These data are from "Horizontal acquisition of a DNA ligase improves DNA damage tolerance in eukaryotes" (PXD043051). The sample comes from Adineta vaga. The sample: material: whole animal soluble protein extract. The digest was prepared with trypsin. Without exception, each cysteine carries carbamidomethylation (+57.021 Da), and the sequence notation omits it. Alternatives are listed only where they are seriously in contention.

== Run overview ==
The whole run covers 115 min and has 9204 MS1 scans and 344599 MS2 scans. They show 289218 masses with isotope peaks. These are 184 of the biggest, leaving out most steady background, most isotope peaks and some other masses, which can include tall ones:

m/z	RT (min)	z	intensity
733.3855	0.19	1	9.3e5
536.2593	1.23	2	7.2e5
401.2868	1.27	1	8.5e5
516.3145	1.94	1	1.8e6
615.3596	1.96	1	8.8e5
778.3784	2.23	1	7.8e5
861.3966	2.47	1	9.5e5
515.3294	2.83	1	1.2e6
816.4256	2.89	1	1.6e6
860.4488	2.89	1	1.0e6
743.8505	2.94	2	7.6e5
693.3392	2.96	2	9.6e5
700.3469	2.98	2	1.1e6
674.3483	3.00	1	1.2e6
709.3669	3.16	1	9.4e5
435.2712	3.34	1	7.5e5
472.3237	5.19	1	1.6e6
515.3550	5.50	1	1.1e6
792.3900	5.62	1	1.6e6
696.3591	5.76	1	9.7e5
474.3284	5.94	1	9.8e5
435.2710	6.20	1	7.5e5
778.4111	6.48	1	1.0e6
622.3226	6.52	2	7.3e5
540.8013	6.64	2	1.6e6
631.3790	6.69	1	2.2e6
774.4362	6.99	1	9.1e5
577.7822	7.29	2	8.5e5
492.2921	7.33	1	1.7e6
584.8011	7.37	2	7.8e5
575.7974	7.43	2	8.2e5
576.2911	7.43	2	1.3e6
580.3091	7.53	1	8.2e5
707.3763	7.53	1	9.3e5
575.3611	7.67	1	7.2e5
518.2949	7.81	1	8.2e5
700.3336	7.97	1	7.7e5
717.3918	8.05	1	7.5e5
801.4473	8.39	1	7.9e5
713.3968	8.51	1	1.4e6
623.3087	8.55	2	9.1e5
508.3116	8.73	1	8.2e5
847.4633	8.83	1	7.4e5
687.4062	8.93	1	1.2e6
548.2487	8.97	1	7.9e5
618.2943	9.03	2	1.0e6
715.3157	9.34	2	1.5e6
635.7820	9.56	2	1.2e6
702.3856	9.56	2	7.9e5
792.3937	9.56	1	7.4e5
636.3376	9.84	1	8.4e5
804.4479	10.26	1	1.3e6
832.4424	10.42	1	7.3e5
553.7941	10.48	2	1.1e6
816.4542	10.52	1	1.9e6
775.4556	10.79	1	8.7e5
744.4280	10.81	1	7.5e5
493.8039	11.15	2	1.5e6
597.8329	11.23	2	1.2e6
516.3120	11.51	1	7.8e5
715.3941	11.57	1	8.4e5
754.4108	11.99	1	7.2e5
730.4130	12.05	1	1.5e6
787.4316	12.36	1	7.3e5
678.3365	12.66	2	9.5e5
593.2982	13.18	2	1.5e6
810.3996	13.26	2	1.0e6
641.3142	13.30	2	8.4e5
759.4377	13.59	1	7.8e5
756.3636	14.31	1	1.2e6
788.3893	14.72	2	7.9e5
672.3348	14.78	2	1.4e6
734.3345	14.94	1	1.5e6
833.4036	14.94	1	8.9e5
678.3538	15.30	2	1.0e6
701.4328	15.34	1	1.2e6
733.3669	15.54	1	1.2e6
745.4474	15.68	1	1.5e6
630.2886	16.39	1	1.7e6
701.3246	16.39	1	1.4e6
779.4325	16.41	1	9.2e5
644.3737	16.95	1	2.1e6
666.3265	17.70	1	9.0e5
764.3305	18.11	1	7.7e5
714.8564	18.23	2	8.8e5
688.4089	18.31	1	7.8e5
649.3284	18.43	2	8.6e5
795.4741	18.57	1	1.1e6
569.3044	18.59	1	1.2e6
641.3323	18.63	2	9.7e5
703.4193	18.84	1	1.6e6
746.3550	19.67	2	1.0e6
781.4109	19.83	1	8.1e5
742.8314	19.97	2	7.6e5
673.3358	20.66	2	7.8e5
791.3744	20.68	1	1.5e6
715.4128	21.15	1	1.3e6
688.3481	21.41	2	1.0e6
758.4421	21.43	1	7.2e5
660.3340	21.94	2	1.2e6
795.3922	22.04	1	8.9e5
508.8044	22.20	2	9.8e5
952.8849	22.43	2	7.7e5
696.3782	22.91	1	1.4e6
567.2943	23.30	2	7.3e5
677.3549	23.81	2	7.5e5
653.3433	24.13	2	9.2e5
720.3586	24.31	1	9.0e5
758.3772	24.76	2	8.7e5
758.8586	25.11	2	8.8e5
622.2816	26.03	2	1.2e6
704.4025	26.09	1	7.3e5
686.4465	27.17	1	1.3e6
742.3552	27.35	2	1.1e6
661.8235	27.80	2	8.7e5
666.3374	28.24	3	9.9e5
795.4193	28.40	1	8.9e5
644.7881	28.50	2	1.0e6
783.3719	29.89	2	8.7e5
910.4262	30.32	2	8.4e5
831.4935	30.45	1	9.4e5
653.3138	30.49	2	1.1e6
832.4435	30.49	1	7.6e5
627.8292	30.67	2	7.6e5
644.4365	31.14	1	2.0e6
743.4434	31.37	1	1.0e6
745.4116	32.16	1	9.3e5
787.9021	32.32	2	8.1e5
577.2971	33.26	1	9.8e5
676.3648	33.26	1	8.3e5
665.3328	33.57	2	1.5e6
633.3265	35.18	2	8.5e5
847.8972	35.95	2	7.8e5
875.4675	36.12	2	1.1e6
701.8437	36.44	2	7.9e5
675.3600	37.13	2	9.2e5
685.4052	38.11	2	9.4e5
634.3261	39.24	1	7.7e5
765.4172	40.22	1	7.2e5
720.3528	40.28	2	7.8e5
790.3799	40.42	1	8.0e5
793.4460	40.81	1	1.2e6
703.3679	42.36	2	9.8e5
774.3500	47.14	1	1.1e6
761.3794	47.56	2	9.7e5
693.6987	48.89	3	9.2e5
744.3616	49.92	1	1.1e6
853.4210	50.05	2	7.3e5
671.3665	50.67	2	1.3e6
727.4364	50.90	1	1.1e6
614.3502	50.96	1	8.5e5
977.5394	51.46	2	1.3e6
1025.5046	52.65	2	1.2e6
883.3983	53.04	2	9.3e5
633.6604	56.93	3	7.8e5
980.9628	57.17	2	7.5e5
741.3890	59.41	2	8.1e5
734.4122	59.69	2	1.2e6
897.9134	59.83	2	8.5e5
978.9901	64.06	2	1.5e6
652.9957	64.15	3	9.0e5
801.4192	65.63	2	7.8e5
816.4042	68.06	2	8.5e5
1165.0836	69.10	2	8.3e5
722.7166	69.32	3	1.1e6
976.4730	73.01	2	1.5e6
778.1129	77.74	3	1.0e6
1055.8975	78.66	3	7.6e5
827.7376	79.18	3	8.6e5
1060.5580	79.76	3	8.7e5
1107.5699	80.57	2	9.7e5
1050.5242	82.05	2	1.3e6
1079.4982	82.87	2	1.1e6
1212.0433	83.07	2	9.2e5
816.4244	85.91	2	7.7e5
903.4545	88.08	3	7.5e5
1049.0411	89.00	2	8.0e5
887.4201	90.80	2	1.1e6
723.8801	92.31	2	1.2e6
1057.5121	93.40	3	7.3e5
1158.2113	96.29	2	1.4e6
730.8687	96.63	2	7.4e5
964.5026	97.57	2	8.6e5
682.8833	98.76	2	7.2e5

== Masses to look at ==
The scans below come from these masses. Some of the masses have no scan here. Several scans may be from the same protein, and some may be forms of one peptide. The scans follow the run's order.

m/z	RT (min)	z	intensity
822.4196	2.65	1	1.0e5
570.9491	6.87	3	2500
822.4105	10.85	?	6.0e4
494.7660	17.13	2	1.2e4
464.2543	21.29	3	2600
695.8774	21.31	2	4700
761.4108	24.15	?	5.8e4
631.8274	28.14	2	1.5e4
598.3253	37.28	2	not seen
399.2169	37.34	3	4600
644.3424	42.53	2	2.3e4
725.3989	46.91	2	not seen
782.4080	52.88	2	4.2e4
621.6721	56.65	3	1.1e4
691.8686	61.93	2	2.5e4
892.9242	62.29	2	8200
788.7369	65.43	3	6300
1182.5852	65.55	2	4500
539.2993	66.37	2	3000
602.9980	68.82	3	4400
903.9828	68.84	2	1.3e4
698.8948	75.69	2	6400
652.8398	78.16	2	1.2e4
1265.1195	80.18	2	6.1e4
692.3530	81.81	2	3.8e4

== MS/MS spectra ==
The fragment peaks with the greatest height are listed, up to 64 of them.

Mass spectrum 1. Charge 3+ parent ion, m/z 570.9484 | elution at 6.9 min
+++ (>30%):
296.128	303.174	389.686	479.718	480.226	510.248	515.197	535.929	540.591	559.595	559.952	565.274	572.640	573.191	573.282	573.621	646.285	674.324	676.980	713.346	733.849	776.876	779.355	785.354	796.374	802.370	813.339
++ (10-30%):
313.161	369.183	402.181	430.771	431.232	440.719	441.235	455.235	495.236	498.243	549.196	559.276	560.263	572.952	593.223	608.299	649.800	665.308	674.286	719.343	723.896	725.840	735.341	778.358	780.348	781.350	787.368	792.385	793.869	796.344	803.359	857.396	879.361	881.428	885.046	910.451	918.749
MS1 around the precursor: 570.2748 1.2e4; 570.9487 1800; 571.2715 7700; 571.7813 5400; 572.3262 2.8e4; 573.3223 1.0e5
Interpreted peaks: {"y2": 303.174, "b5++": 313.161, "b7-H2O++": 389.686, "y3": 431.232, "b8++": 455.235, "b9-H2O++": 510.248, "precursor-NH3+++": 565.274, "y11++": 649.800, "b6-NH3": 665.308, "y5": 674.324, "y12-NH3++": 719.343, "b7-H2O": 778.358, "b7-NH3": 779.355, "y6-NH3": 785.354, "b7": 796.374, "y6": 802.370}
Putative peptide: QQRPDGNIQNEQQR (0.80)

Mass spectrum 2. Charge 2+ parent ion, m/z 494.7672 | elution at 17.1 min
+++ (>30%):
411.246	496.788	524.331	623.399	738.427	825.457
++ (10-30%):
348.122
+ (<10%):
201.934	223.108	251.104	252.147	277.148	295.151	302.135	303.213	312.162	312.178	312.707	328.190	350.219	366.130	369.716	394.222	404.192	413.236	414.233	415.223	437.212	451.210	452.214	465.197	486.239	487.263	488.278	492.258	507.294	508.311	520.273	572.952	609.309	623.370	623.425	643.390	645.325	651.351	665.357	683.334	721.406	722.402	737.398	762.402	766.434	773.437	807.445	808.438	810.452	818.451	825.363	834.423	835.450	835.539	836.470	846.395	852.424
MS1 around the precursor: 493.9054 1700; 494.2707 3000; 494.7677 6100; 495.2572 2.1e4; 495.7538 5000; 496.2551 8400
Interpreted peaks: {"a2": 223.108, "b2": 251.104, "y2-NH3": 295.151, "int SDV": 302.135, "y2": 312.178, "int DVL": 328.190, "b3-H2O": 348.122, "int LVH": 350.219, "b3": 366.130, "y6++": 369.716, "y3-NH3": 394.222, "y3": 411.246, "y7++": 413.236, "b4": 465.197, "y4": 524.331, "y5": 623.399, "y6-NH3": 721.406, "y6": 738.427, "y7-H2O": 807.445, "y7-NH3": 808.438, "y7": 825.457}
Putative peptide: YSDVLVHR (0.99)

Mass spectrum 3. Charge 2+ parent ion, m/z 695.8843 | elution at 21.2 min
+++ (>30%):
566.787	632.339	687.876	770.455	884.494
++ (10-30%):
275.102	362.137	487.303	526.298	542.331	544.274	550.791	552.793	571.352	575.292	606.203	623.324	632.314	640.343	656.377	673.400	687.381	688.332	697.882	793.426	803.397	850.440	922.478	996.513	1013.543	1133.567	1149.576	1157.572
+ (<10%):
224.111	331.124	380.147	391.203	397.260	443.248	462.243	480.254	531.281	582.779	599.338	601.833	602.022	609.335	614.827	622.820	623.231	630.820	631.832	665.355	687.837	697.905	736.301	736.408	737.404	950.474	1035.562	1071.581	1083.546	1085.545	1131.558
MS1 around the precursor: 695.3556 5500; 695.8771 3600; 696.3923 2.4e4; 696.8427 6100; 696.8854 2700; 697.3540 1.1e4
Interpreted peaks: {"y3": 397.260, "y4": 526.298, "y9++": 575.292, "b10++": 622.820, "y5-NH3": 623.324, "y10++": 631.832, "y5": 640.343, "y6": 803.397, "y7": 950.474, "b9": 1131.558, "y9": 1149.576}
Putative peptide: KIAQFYNEHLK (0.99)

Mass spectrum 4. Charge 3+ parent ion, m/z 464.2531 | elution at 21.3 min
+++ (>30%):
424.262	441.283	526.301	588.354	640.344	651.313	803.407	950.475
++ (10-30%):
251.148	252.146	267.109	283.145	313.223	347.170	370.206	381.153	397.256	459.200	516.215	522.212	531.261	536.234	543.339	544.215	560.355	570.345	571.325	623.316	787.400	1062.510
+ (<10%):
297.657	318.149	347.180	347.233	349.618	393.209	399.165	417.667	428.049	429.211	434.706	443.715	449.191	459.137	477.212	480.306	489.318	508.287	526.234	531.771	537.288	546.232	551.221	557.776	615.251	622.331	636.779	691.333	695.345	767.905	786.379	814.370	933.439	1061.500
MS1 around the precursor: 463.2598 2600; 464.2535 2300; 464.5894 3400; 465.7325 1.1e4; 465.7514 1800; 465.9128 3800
The same neutral mass as scan 3, in a different charge state and at about the same time. Shared peaks include scan 3's y3, y4, y5, y6 and y7.
Interpreted peaks: {"int EH": 267.109, "b3": 313.223, "int AQF": 347.170, "int NEH": 381.153, "y3": 397.256, "b4-NH3": 424.262, "b4": 441.283, "y4-H2O": 508.287, "y4": 526.301, "y8-NH3++": 531.261, "int YNEH": 544.215, "b9-NH3++": 557.776, "a5": 560.355, "b5-H2O": 570.345, "b5-NH3": 571.325, "b5": 588.354, "y5-H2O": 622.331, "y5-NH3": 623.316, "y5": 640.344, "y6-NH3": 786.379, "y6": 803.407, "y7-NH3": 933.439, "y7": 950.475, "y8-NH3": 1061.500}
Putative peptide: KIAQFYNEHLK (0.99)

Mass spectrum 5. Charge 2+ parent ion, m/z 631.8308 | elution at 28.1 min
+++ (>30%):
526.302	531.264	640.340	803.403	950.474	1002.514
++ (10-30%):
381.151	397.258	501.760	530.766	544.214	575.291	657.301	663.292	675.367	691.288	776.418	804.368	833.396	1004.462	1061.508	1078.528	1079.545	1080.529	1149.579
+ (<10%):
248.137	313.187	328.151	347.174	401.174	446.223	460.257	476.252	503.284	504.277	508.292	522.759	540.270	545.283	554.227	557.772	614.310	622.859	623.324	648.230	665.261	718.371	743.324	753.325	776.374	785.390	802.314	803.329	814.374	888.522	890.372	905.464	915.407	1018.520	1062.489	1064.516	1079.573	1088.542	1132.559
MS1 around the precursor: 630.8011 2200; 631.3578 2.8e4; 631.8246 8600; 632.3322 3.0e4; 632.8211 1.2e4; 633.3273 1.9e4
Compared with scan 4, the neutral mass is about 128.09 Da lighter. The peaks in common include that scan's y3, y4, y5, y6 and y7. Moved by the same mass: that scan's b4 to 313.187 (b3 here), b5 to 460.257 (b4 here).
Interpreted peaks: {"b3": 313.187, "int AQF": 347.174, "int NEH": 381.151, "y3": 397.258, "b4": 460.257, "y4-H2O": 508.292, "y4": 526.302, "y8-H2O++": 530.766, "y8-NH3++": 531.264, "int YNEH": 544.214, "int FYNE": 554.227, "y9++": 575.291, "b5": 623.324, "y5": 640.340, "y6-H2O": 785.390, "y6": 803.403, "y7": 950.474, "y8-NH3": 1061.508, "y8": 1078.528, "y9-NH3": 1132.559, "y9": 1149.579}
Putative peptide: IAQFYNEHLK (0.99)

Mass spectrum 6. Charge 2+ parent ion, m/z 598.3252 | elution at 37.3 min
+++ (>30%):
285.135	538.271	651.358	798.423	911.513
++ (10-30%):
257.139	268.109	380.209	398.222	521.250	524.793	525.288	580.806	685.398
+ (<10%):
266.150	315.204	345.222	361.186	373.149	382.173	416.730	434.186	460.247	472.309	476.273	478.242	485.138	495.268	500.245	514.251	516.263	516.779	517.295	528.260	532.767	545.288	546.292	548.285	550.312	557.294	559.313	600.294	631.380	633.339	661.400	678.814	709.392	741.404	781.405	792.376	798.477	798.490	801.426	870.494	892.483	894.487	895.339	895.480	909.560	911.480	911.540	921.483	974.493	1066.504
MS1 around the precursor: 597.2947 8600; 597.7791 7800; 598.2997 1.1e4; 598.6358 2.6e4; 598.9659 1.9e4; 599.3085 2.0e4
Interpreted peaks: {"a2": 257.139, "b2": 285.135, "b3-H2O": 380.209, "b3": 398.222, "a4": 517.295, "y4-NH3": 521.250, "y8++": 524.793, "y4": 538.271, "b4": 545.288, "y5": 651.358, "y6-NH3": 781.405, "y6": 798.423, "b7": 892.483, "y7-NH3": 894.487, "y7": 911.513}
Putative peptide: FHLFLPHER (0.99)

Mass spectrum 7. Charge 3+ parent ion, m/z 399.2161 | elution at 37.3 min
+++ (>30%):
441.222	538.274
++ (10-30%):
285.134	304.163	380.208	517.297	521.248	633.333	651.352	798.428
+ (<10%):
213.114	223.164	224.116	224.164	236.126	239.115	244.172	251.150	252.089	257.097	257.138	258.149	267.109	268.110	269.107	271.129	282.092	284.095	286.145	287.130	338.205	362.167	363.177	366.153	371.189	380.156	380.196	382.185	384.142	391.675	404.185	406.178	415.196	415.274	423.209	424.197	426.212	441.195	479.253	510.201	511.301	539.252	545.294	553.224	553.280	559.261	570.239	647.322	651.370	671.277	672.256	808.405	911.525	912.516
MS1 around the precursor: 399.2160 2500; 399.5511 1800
Same neutral mass as scan 6, in a different charge state and at about the same time. The peaks in common include that scan's b2, b4, y4, y5, y6 and y7.
Interpreted peaks: {"int HE-CO": 239.115, "int HL": 251.150, "a2": 257.138, "int HE": 267.109, "b2": 285.134, "y2-NH3": 287.130, "y2": 304.163, "b3-H2O": 380.208, "y3-H2O": 423.209, "y3-NH3": 424.197, "y3": 441.222, "int HLFL": 511.301, "a4": 517.297, "y4-NH3": 521.248, "y4": 538.274, "b4": 545.294, "y5": 651.352, "y6": 798.428, "y7": 911.525}
Putative peptide: FHLFLPHER (0.99)

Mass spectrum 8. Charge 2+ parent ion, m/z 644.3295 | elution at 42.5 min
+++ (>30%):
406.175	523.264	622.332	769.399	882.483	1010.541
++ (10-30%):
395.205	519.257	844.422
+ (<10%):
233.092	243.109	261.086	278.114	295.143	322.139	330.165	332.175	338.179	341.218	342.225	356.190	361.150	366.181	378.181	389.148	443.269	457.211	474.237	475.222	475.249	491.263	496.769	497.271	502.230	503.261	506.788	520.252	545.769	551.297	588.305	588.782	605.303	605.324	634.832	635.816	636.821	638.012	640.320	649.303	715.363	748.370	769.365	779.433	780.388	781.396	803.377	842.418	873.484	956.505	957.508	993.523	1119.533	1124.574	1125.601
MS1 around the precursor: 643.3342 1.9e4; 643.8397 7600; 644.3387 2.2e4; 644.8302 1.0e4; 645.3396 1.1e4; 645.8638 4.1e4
Interpreted peaks: {"int NQ": 243.109, "b2-NH3": 261.086, "b2": 278.114, "y2": 338.179, "a3": 378.181, "b3-NH3": 389.148, "y3": 395.205, "b3": 406.175, "a4": 491.263, "b4-NH3": 502.230, "int NQLF": 503.261, "b4": 519.257, "y4": 523.264, "y5-NH3": 605.303, "y5": 622.332, "precursor-NH3++": 635.816, "b5-NH3": 649.303, "b6-NH3": 748.370, "y6": 769.399, "y7": 882.483, "y8-NH3": 993.523, "y8": 1010.541, "y9": 1124.574}
Putative peptide: YNQLFVQGYR (0.99)

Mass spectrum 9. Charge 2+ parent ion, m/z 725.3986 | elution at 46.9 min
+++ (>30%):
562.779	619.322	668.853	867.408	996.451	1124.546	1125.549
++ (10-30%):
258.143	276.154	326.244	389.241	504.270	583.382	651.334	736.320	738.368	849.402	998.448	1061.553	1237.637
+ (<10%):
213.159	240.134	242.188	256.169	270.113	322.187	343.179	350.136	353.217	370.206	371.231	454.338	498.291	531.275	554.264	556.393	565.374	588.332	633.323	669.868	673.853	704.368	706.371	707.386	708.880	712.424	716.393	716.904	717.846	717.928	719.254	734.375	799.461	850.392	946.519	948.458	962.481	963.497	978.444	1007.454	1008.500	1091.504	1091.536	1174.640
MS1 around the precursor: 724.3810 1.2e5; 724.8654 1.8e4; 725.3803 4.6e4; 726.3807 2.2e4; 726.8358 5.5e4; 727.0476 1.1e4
Interpreted peaks: {"b2": 213.159, "int LK": 242.188, "y2-H2O": 258.143, "y2": 276.154, "b3": 326.244, "int SFD": 350.136, "y3-H2O": 371.231, "y3": 389.241, "b4": 454.338, "y4": 504.270, "b9++": 531.275, "y9-NH3++": 554.264, "y9++": 562.779, "b5-H2O": 565.374, "b5": 583.382, "y10++": 619.322, "y5-H2O": 633.323, "y5": 651.334, "y11++": 668.853, "b6": 712.424, "precursor-H2O++": 716.393, "y6": 738.368, "b7": 799.461, "y7-H2O": 849.402, "y7-NH3": 850.392, "y7": 867.408, "b8": 946.519, "y8-H2O": 978.444, "y8": 996.451, "b9": 1061.553, "y9": 1124.546, "y9 13C": 1125.549, "b10": 1174.640, "y10": 1237.637}
Putative peptide: LVLKEESFDLEK (0.99)

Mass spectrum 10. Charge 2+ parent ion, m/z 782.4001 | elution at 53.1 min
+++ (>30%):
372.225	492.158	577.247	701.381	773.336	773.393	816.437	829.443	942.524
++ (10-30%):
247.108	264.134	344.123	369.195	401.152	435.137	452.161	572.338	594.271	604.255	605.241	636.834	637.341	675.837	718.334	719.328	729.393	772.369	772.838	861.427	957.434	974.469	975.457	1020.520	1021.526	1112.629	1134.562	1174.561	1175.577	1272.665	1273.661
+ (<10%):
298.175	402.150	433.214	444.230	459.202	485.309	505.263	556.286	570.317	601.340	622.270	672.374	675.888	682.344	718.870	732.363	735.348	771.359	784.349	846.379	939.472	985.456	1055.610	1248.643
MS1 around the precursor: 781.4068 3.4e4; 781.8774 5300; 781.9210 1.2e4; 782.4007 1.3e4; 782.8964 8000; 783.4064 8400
Interpreted peaks: {"a2": 264.134, "int SLP": 298.175, "y4": 372.225, "b3-NH3": 435.137, "int CGIL": 444.230, "b3": 452.161, "y5": 485.309, "b4-NH3": 492.158, "y6": 572.338, "a5": 594.271, "b5-H2O": 604.255, "b5-NH3": 605.241, "b5": 622.270, "y12++": 636.834, "y12++ 13C": 637.341, "y7": 701.381, "b6": 735.348, "precursor-H2O++": 773.393, "y8": 829.443, "b7-NH3": 846.379, "y9": 942.524, "y10": 1055.610, "y11": 1112.629, "b10-H2O": 1174.561, "y12": 1272.665, "y12 13C": 1273.661}
Putative peptide: QYCGILQESLPGAK (0.99)

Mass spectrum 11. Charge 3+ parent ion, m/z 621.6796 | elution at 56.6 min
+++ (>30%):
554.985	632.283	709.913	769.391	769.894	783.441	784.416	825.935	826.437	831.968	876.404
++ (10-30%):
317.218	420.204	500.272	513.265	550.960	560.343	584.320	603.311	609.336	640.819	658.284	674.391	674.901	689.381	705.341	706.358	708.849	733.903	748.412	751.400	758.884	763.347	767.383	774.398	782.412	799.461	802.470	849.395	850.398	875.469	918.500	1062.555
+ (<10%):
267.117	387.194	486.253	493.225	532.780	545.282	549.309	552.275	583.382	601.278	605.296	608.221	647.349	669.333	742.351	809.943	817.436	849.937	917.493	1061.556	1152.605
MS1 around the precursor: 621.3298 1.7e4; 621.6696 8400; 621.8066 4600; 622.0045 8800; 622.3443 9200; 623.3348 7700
Interpreted peaks: {"y3": 317.218, "int DLEK": 486.253, "int LKEE": 500.272, "y13+++": 513.265, "y9++": 532.780, "y14+++": 550.960, "y5": 560.343, "b5": 583.382, "y11++": 640.819, "y6": 689.381, "y12++": 705.341, "y13++": 769.391, "y13++ 13C": 769.894, "b7": 799.461, "y7": 802.470, "y14++": 825.935, "y14++ 13C": 826.437, "b15-H2O++": 849.937, "y15++": 875.469, "y8": 917.493, "b9": 1061.556}
Putative peptide: LVLKEESFDLEKDLGK (0.50); or LVLKEESFDLEKDIGK (0.50)
Leucine and isoleucine cannot be told apart here.

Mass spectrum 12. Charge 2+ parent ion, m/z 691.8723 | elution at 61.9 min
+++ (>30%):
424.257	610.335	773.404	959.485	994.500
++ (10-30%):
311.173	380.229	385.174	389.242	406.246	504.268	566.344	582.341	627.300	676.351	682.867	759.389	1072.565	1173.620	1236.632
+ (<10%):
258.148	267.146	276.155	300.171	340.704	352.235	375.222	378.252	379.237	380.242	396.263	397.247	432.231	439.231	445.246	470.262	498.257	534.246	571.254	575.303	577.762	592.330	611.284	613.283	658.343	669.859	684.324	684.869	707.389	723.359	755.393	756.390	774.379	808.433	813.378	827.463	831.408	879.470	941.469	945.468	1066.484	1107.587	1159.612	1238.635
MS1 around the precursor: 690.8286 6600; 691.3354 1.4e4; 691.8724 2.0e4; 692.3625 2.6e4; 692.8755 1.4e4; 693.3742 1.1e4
Interpreted peaks: {"y2-H2O": 258.148, "y2": 276.155, "int IW": 300.171, "b3": 311.173, "int PTAD": 385.174, "y3": 389.242, "a4": 396.263, "b4-H2O": 406.246, "b4": 424.257, "int PTADL": 498.257, "y4": 504.268, "y5": 575.303, "a5": 582.341, "b5-H2O": 592.330, "b5": 610.335, "int PTADLE": 627.300, "y6-H2O": 658.343, "y6": 676.351, "precursor-H2O++": 682.867, "b6": 707.389, "y7-H2O": 755.393, "y7": 773.404, "b7": 808.433, "b8": 879.470, "y8-H2O": 941.469, "y8": 959.485, "b9": 994.500, "y9": 1072.565, "b10": 1107.587, "b11": 1236.632}
Putative peptide: QVT[Dehydrated]IWPTADLEK (0.25)

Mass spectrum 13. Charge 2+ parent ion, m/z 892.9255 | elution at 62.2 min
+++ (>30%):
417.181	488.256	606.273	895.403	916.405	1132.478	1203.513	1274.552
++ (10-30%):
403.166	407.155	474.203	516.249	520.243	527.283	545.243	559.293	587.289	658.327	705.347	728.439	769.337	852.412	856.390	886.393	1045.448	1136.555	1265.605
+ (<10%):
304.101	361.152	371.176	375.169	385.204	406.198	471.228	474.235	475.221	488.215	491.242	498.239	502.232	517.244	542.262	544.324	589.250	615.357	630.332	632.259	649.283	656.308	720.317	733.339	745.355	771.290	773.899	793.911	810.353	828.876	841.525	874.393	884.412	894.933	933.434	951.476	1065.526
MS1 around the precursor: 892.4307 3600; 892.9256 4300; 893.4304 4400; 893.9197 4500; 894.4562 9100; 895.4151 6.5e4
Interpreted peaks: {"int YLE": 406.198, "b3": 407.155, "b4-H2O": 502.232, "b4": 520.243, "y5-NH3": 589.250, "y5": 606.273, "b5-NH3": 632.259, "b5": 649.283, "y6": 705.347, "b6": 720.317, "y7": 852.412, "precursor-NH3++": 884.412, "b8-NH3": 916.405, "b8": 933.434, "y8": 951.476, "y9": 1065.526, "y10": 1136.555, "y11": 1265.605}
Putative peptide: ENYLEANVFVQDSEK (0.98)

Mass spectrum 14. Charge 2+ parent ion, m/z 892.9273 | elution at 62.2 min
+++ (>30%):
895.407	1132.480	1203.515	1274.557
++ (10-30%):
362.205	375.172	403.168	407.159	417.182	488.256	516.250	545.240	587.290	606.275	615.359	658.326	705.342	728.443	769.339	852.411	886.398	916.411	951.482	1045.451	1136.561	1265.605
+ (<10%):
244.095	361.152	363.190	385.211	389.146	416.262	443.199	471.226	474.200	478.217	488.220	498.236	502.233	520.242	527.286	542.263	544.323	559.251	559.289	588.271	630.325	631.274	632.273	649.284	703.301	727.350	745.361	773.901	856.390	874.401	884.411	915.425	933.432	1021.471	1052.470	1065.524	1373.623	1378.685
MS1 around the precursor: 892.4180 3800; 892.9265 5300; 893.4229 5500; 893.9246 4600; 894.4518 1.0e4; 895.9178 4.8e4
Same precursor as scan 13 and at about the same time. The peaks in common include that scan's b8, y5, y6, y7, y8, y9, y10 and y11.
Interpreted peaks: {"b2": 244.095, "y3": 363.190, "b3-H2O": 389.146, "b3": 407.159, "y4": 478.217, "b4-H2O": 502.233, "b4": 520.242, "y5": 606.275, "b5-H2O": 631.274, "b5": 649.284, "b6-NH3": 703.301, "y6": 705.342, "y7": 852.411, "precursor-NH3++": 884.411, "b8-H2O": 915.425, "b8-NH3": 916.411, "b8": 933.432, "y8": 951.482, "y9": 1065.524, "y10": 1136.561, "y11": 1265.605, "y12": 1378.685}
Putative peptide: ENYLEANVFVQDSEK (0.99)

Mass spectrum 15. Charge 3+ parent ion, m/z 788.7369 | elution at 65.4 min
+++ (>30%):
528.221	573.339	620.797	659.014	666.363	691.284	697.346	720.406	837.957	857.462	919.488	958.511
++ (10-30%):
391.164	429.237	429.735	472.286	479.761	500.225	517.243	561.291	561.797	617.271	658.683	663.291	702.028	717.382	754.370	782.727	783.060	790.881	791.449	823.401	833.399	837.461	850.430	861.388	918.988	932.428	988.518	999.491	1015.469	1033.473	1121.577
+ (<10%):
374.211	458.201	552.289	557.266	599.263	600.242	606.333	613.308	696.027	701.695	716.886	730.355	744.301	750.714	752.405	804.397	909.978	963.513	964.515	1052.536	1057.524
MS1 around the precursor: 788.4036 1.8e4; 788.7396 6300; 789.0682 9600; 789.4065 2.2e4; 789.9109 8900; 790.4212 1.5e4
Interpreted peaks: {"int PIY": 374.211, "b3": 391.164, "y7++": 429.237, "b8-NH3++": 458.201, "y4": 472.286, "y8++": 479.761, "a4": 500.225, "b9++": 517.243, "b4": 528.221, "y9-H2O++": 552.289, "y9++": 561.291, "y9++ 13C": 561.797, "y5": 573.339, "b11-H2O++": 613.308, "y17+++": 658.683, "y17+++ 13C": 659.014, "a5": 663.291, "y11++": 666.363, "b5": 691.284, "y18+++": 701.695, "y18+++ 13C": 702.028, "y12++": 716.886, "y12++ 13C": 717.382, "y6": 720.406, "y19+++": 750.714, "y13++": 752.405, "b13++": 754.370, "precursor-H2O+++": 782.727, "precursor-NH3+++": 783.060, "a7": 833.399, "y15++": 837.461, "y7": 857.462, "b7": 861.388, "y16-H2O++": 909.978, "y16++": 918.988, "y16++ 13C": 919.488, "b8": 932.428, "y8": 958.511, "b9-H2O": 1015.469, "b9": 1033.473, "y9": 1121.577}
Putative peptide: NFEHYGLATPIYTHFTSPIR (0.99)

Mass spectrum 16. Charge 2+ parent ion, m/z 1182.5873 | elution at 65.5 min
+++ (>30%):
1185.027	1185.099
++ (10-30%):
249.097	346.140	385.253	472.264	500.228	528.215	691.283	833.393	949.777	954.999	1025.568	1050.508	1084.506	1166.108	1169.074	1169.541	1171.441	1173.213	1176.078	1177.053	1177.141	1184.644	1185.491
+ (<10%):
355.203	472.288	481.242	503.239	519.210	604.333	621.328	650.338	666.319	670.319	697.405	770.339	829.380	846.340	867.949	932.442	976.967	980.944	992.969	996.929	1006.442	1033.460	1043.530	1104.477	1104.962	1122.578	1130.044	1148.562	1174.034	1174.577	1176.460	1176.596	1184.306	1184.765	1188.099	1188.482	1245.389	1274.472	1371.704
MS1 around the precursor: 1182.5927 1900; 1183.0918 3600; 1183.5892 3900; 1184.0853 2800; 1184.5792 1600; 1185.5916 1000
The same neutral mass as scan 15, in a different charge state and at about the same time. Shared peaks include scan 15's b4, b5, b8, b9 and y4.
Interpreted peaks: {"y3": 385.253, "y4": 472.288, "b4": 528.215, "b5": 691.283, "b8": 932.442, "b9": 1033.460, "y18-NH3++": 1043.530}
Putative peptide: NFEHYGLATPIYTHFTSPIR (0.90)

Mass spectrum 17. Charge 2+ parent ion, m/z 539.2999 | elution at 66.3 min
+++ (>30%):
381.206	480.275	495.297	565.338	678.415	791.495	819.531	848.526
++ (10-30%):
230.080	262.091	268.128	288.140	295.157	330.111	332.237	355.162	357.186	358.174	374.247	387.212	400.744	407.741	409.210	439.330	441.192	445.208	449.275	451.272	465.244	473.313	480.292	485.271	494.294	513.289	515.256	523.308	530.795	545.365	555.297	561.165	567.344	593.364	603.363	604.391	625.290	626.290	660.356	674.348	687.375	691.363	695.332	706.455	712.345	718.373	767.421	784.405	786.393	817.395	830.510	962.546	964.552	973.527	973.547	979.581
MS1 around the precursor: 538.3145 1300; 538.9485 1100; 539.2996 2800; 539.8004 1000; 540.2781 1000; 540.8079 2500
Interpreted peaks: {"b2": 230.080, "y4": 494.294, "precursor-NH3++": 530.795, "y5": 565.338, "y6": 678.415, "y7": 791.495, "y8-H2O": 830.510, "y8": 848.526}
Putative peptide: NDGLLAFSLK (0.85)

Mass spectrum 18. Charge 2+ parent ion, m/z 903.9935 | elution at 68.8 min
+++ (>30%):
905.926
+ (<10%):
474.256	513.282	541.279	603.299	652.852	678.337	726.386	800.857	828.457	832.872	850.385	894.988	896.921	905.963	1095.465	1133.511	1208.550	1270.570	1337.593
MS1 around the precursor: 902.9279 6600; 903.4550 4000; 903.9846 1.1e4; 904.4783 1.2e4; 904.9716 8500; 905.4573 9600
Interpreted peaks: {"y4-H2O": 513.282, "y11++": 652.852, "y12++": 726.386, "y7": 828.457, "precursor-H2O++": 894.988}
Putative peptide: EIIFPEHIPLSEVQR (0.60)

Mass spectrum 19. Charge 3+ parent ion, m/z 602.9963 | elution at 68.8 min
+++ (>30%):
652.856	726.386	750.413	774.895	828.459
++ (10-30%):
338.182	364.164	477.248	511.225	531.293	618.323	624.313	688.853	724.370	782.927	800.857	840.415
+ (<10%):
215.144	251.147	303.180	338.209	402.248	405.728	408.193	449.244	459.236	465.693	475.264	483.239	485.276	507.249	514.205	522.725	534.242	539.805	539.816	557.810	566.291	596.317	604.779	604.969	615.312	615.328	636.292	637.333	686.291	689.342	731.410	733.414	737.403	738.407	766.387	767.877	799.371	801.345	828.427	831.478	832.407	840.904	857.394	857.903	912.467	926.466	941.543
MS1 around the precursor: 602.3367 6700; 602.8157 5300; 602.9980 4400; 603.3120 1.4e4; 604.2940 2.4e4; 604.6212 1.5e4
Interpreted peaks: {"y2": 303.180, "b3-H2O": 338.209, "int PEH": 364.164, "y3": 402.248, "y7-H2O++": 405.728, "int PEHI": 477.248, "b4-H2O": 485.276, "y4": 531.293, "y9++": 539.805, "y5": 618.323, "y11++": 652.856, "y12++": 726.386, "y6": 731.410, "y13++": 782.927, "y7": 828.459, "y8": 941.543}
Putative peptide: EIIFPEHIPLSEVQR (0.99)

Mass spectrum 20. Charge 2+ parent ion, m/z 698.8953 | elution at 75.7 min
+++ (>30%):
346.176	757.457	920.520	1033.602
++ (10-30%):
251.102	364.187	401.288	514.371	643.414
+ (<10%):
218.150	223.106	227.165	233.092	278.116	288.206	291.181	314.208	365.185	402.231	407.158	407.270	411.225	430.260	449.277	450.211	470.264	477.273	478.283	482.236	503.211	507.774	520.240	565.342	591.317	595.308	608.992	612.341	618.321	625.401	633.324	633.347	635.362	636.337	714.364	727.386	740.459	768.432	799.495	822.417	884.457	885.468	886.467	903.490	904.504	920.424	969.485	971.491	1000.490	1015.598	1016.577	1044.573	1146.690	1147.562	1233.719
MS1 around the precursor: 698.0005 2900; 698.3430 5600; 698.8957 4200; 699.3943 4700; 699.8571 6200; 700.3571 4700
Interpreted peaks: {"a2": 223.106, "b2-H2O": 233.092, "b2": 251.102, "y2": 288.206, "int SLL": 314.208, "b3-H2O": 346.176, "b3": 364.187, "y3": 401.288, "int YNE": 407.158, "a4": 449.277, "int NELI": 470.264, "b4": 477.273, "y4": 514.371, "int LYNE": 520.240, "y5-H2O": 625.401, "y5": 643.414, "y6": 757.457, "y7-NH3": 903.490, "y7": 920.520, "y8-H2O": 1015.598, "y8-NH3": 1016.577, "y8": 1033.602, "y9": 1146.690, "y10": 1233.719}
Putative peptide: YSLLYNELIIR (0.99)

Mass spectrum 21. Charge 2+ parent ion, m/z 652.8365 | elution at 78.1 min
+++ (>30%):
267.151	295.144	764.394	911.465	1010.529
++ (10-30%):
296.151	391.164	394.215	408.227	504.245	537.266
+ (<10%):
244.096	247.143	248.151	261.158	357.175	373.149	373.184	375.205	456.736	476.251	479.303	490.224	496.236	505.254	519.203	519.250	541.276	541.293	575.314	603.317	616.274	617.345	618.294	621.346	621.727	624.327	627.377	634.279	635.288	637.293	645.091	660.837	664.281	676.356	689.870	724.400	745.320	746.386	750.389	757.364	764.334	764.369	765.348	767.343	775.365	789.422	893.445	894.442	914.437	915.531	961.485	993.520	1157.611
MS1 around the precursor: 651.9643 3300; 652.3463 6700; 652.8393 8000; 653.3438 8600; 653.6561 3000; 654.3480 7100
Interpreted peaks: {"int FV": 247.143, "y2": 261.158, "a2": 267.151, "b2": 295.144, "int INE": 357.175, "int NEF-H2O": 373.149, "int FIN": 375.205, "int NEF": 391.164, "b3": 394.215, "y3": 408.227, "int FINE": 504.245, "y4-H2O": 519.250, "y4": 537.266, "b4": 541.276, "y5-NH3": 634.279, "y6-H2O": 746.386, "b6-H2O": 750.389, "y6": 764.394, "y7-H2O": 893.445, "y7-NH3": 894.442, "y7": 911.465, "y8-NH3": 993.520, "y8": 1010.529, "y9": 1157.611}
Putative peptide: FFVFINEFNK (0.99)

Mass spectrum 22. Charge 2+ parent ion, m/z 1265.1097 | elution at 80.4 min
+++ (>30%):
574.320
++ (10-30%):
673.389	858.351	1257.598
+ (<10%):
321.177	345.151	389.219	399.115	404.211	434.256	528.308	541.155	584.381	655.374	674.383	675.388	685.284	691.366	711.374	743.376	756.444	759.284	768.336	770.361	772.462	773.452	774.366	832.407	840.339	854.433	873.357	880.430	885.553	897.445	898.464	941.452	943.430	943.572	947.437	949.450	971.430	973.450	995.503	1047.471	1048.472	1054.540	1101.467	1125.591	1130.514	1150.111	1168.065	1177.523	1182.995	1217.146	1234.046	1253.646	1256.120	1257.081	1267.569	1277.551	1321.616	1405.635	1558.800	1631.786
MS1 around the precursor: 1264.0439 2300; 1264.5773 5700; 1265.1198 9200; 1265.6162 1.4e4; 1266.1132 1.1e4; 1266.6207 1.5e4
Interpreted peaks: {"y3": 321.177, "y6": 574.320, "y7-H2O": 655.374, "y7": 673.389, "b7": 759.284, "y8": 772.462, "b8-H2O": 840.339, "b8": 858.351, "y9": 885.553, "b9": 971.430, "precursor-H2O++": 1256.120, "y15": 1558.800}
Putative peptide: DDDQGDLVIEQEETGLVVPGVSSK (0.90)

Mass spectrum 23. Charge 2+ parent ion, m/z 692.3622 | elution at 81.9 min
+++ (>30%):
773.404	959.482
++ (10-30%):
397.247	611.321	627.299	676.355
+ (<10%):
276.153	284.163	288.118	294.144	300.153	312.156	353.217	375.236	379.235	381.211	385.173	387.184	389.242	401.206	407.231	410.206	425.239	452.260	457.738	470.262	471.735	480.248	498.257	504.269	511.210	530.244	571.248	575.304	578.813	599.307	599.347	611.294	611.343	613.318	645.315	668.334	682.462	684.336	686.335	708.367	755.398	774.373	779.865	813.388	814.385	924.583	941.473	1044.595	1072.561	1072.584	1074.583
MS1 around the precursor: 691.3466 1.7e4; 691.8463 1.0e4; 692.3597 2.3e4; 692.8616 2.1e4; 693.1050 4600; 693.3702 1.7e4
Interpreted peaks: {"y2": 276.153, "a3": 284.163, "int TAD": 288.118, "b3-H2O": 294.144, "int ADL": 300.153, "b3": 312.156, "int PTAD": 385.173, "y3": 389.242, "a4": 397.247, "int TADL": 401.206, "b4-H2O": 407.231, "b4": 425.239, "y8-NH3++": 471.735, "y8++": 480.248, "int PTADL": 498.257, "y4": 504.269, "y5": 575.304, "b5": 611.321, "int PTADLE": 627.299, "y6": 676.355, "b6": 708.367, "y7-H2O": 755.398, "y7": 773.404, "y8-H2O": 941.473, "y8": 959.482, "y9": 1072.561}
Putative peptide: [Gln->pyro-Glu]-QVTIWPTADLEK (0.98)

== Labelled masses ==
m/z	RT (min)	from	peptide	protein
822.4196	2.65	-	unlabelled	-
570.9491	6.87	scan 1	QQRPDGNIQNEQQR (uncertain)	IF rod domain-containing protein (A0A813PWW7), if the peptide is right
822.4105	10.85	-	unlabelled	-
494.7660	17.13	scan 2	YSDVLVHR	a variant or close relative of Protein DIS3 homolog (A0A815Q7T9)
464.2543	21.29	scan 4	KIAQFYNEHLK	Protein DIS3 homolog (A0A815Q7T9)
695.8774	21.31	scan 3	KIAQFYNEHLK	Protein DIS3 homolog (A0A815Q7T9)
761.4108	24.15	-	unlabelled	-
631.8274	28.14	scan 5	IAQFYNEHLK	Protein DIS3 homolog (A0A815Q7T9)
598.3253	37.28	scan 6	FHLFLPHER	Protein DIS3 homolog (A0A815Q7T9)
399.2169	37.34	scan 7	FHLFLPHER	Protein DIS3 homolog (A0A815Q7T9)
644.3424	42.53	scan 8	YNQLFVQGYR	Protein DIS3 homolog (A0A815Q7T9)
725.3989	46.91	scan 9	LVLKEESFDLEK	Protein DIS3 homolog (A0A815Q7T9)
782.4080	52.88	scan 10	QYCGILQESLPGAK	Protein DIS3 homolog (A0A815Q7T9)
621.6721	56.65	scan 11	LVLKEESFDLEKDLGK (I or L uncertain)	Protein DIS3 homolog (A0A815Q7T9)
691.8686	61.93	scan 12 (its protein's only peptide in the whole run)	QVT[Dehydrated]IWPTADLEK (only a guess)	Uncharacterized protein (A0A816A300), if the peptide is right (rests on one peptide)
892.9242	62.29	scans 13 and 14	ENYLEANVFVQDSEK	Protein DIS3 homolog (A0A815Q7T9)
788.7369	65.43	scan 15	NFEHYGLATPIYTHFTSPIR	a variant or close relative of Protein DIS3 homolog (A0A815Q7T9)
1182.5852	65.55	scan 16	NFEHYGLATPIYTHFTSPIR	a variant or close relative of Protein DIS3 homolog (A0A815Q7T9)
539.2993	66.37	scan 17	NDGLLAFSLK	a variant or close relative of Protein DIS3 homolog (A0A815Q7T9)
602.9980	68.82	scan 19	EIIFPEHIPLSEVQR	Protein DIS3 homolog (A0A815Q7T9)
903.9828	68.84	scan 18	EIIFPEHIPLSEVQR (uncertain)	Protein DIS3 homolog (A0A815Q7T9), if the peptide is right
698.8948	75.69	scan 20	YSLLYNELIIR	IF rod domain-containing protein (A0A813PWW7)
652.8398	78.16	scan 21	FFVFINEFNK	Protein DIS3 homolog (A0A815Q7T9)
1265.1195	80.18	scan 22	DDDQGDLVIEQEETGLVVPGVSSK	a variant or close relative of Protein DIS3 homolog (A0A815Q7T9)
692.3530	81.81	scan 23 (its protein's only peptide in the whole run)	[Gln->pyro-Glu]-QVTIWPTADLEK	Uncharacterized protein (A0A816A300) (rests on one peptide)

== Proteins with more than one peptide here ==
- Scans 2, 3, 4, 5, 6, 7, 8, 9, 10, 11, 13, 14, 15, 16, 17, 19, 21 and 22: 14 peptides of Protein DIS3 homolog (XAT740_LOCUS37281, A0A815Q7T9, Adineta ricciae) or of its close relatives. Scan 18 may belong here too.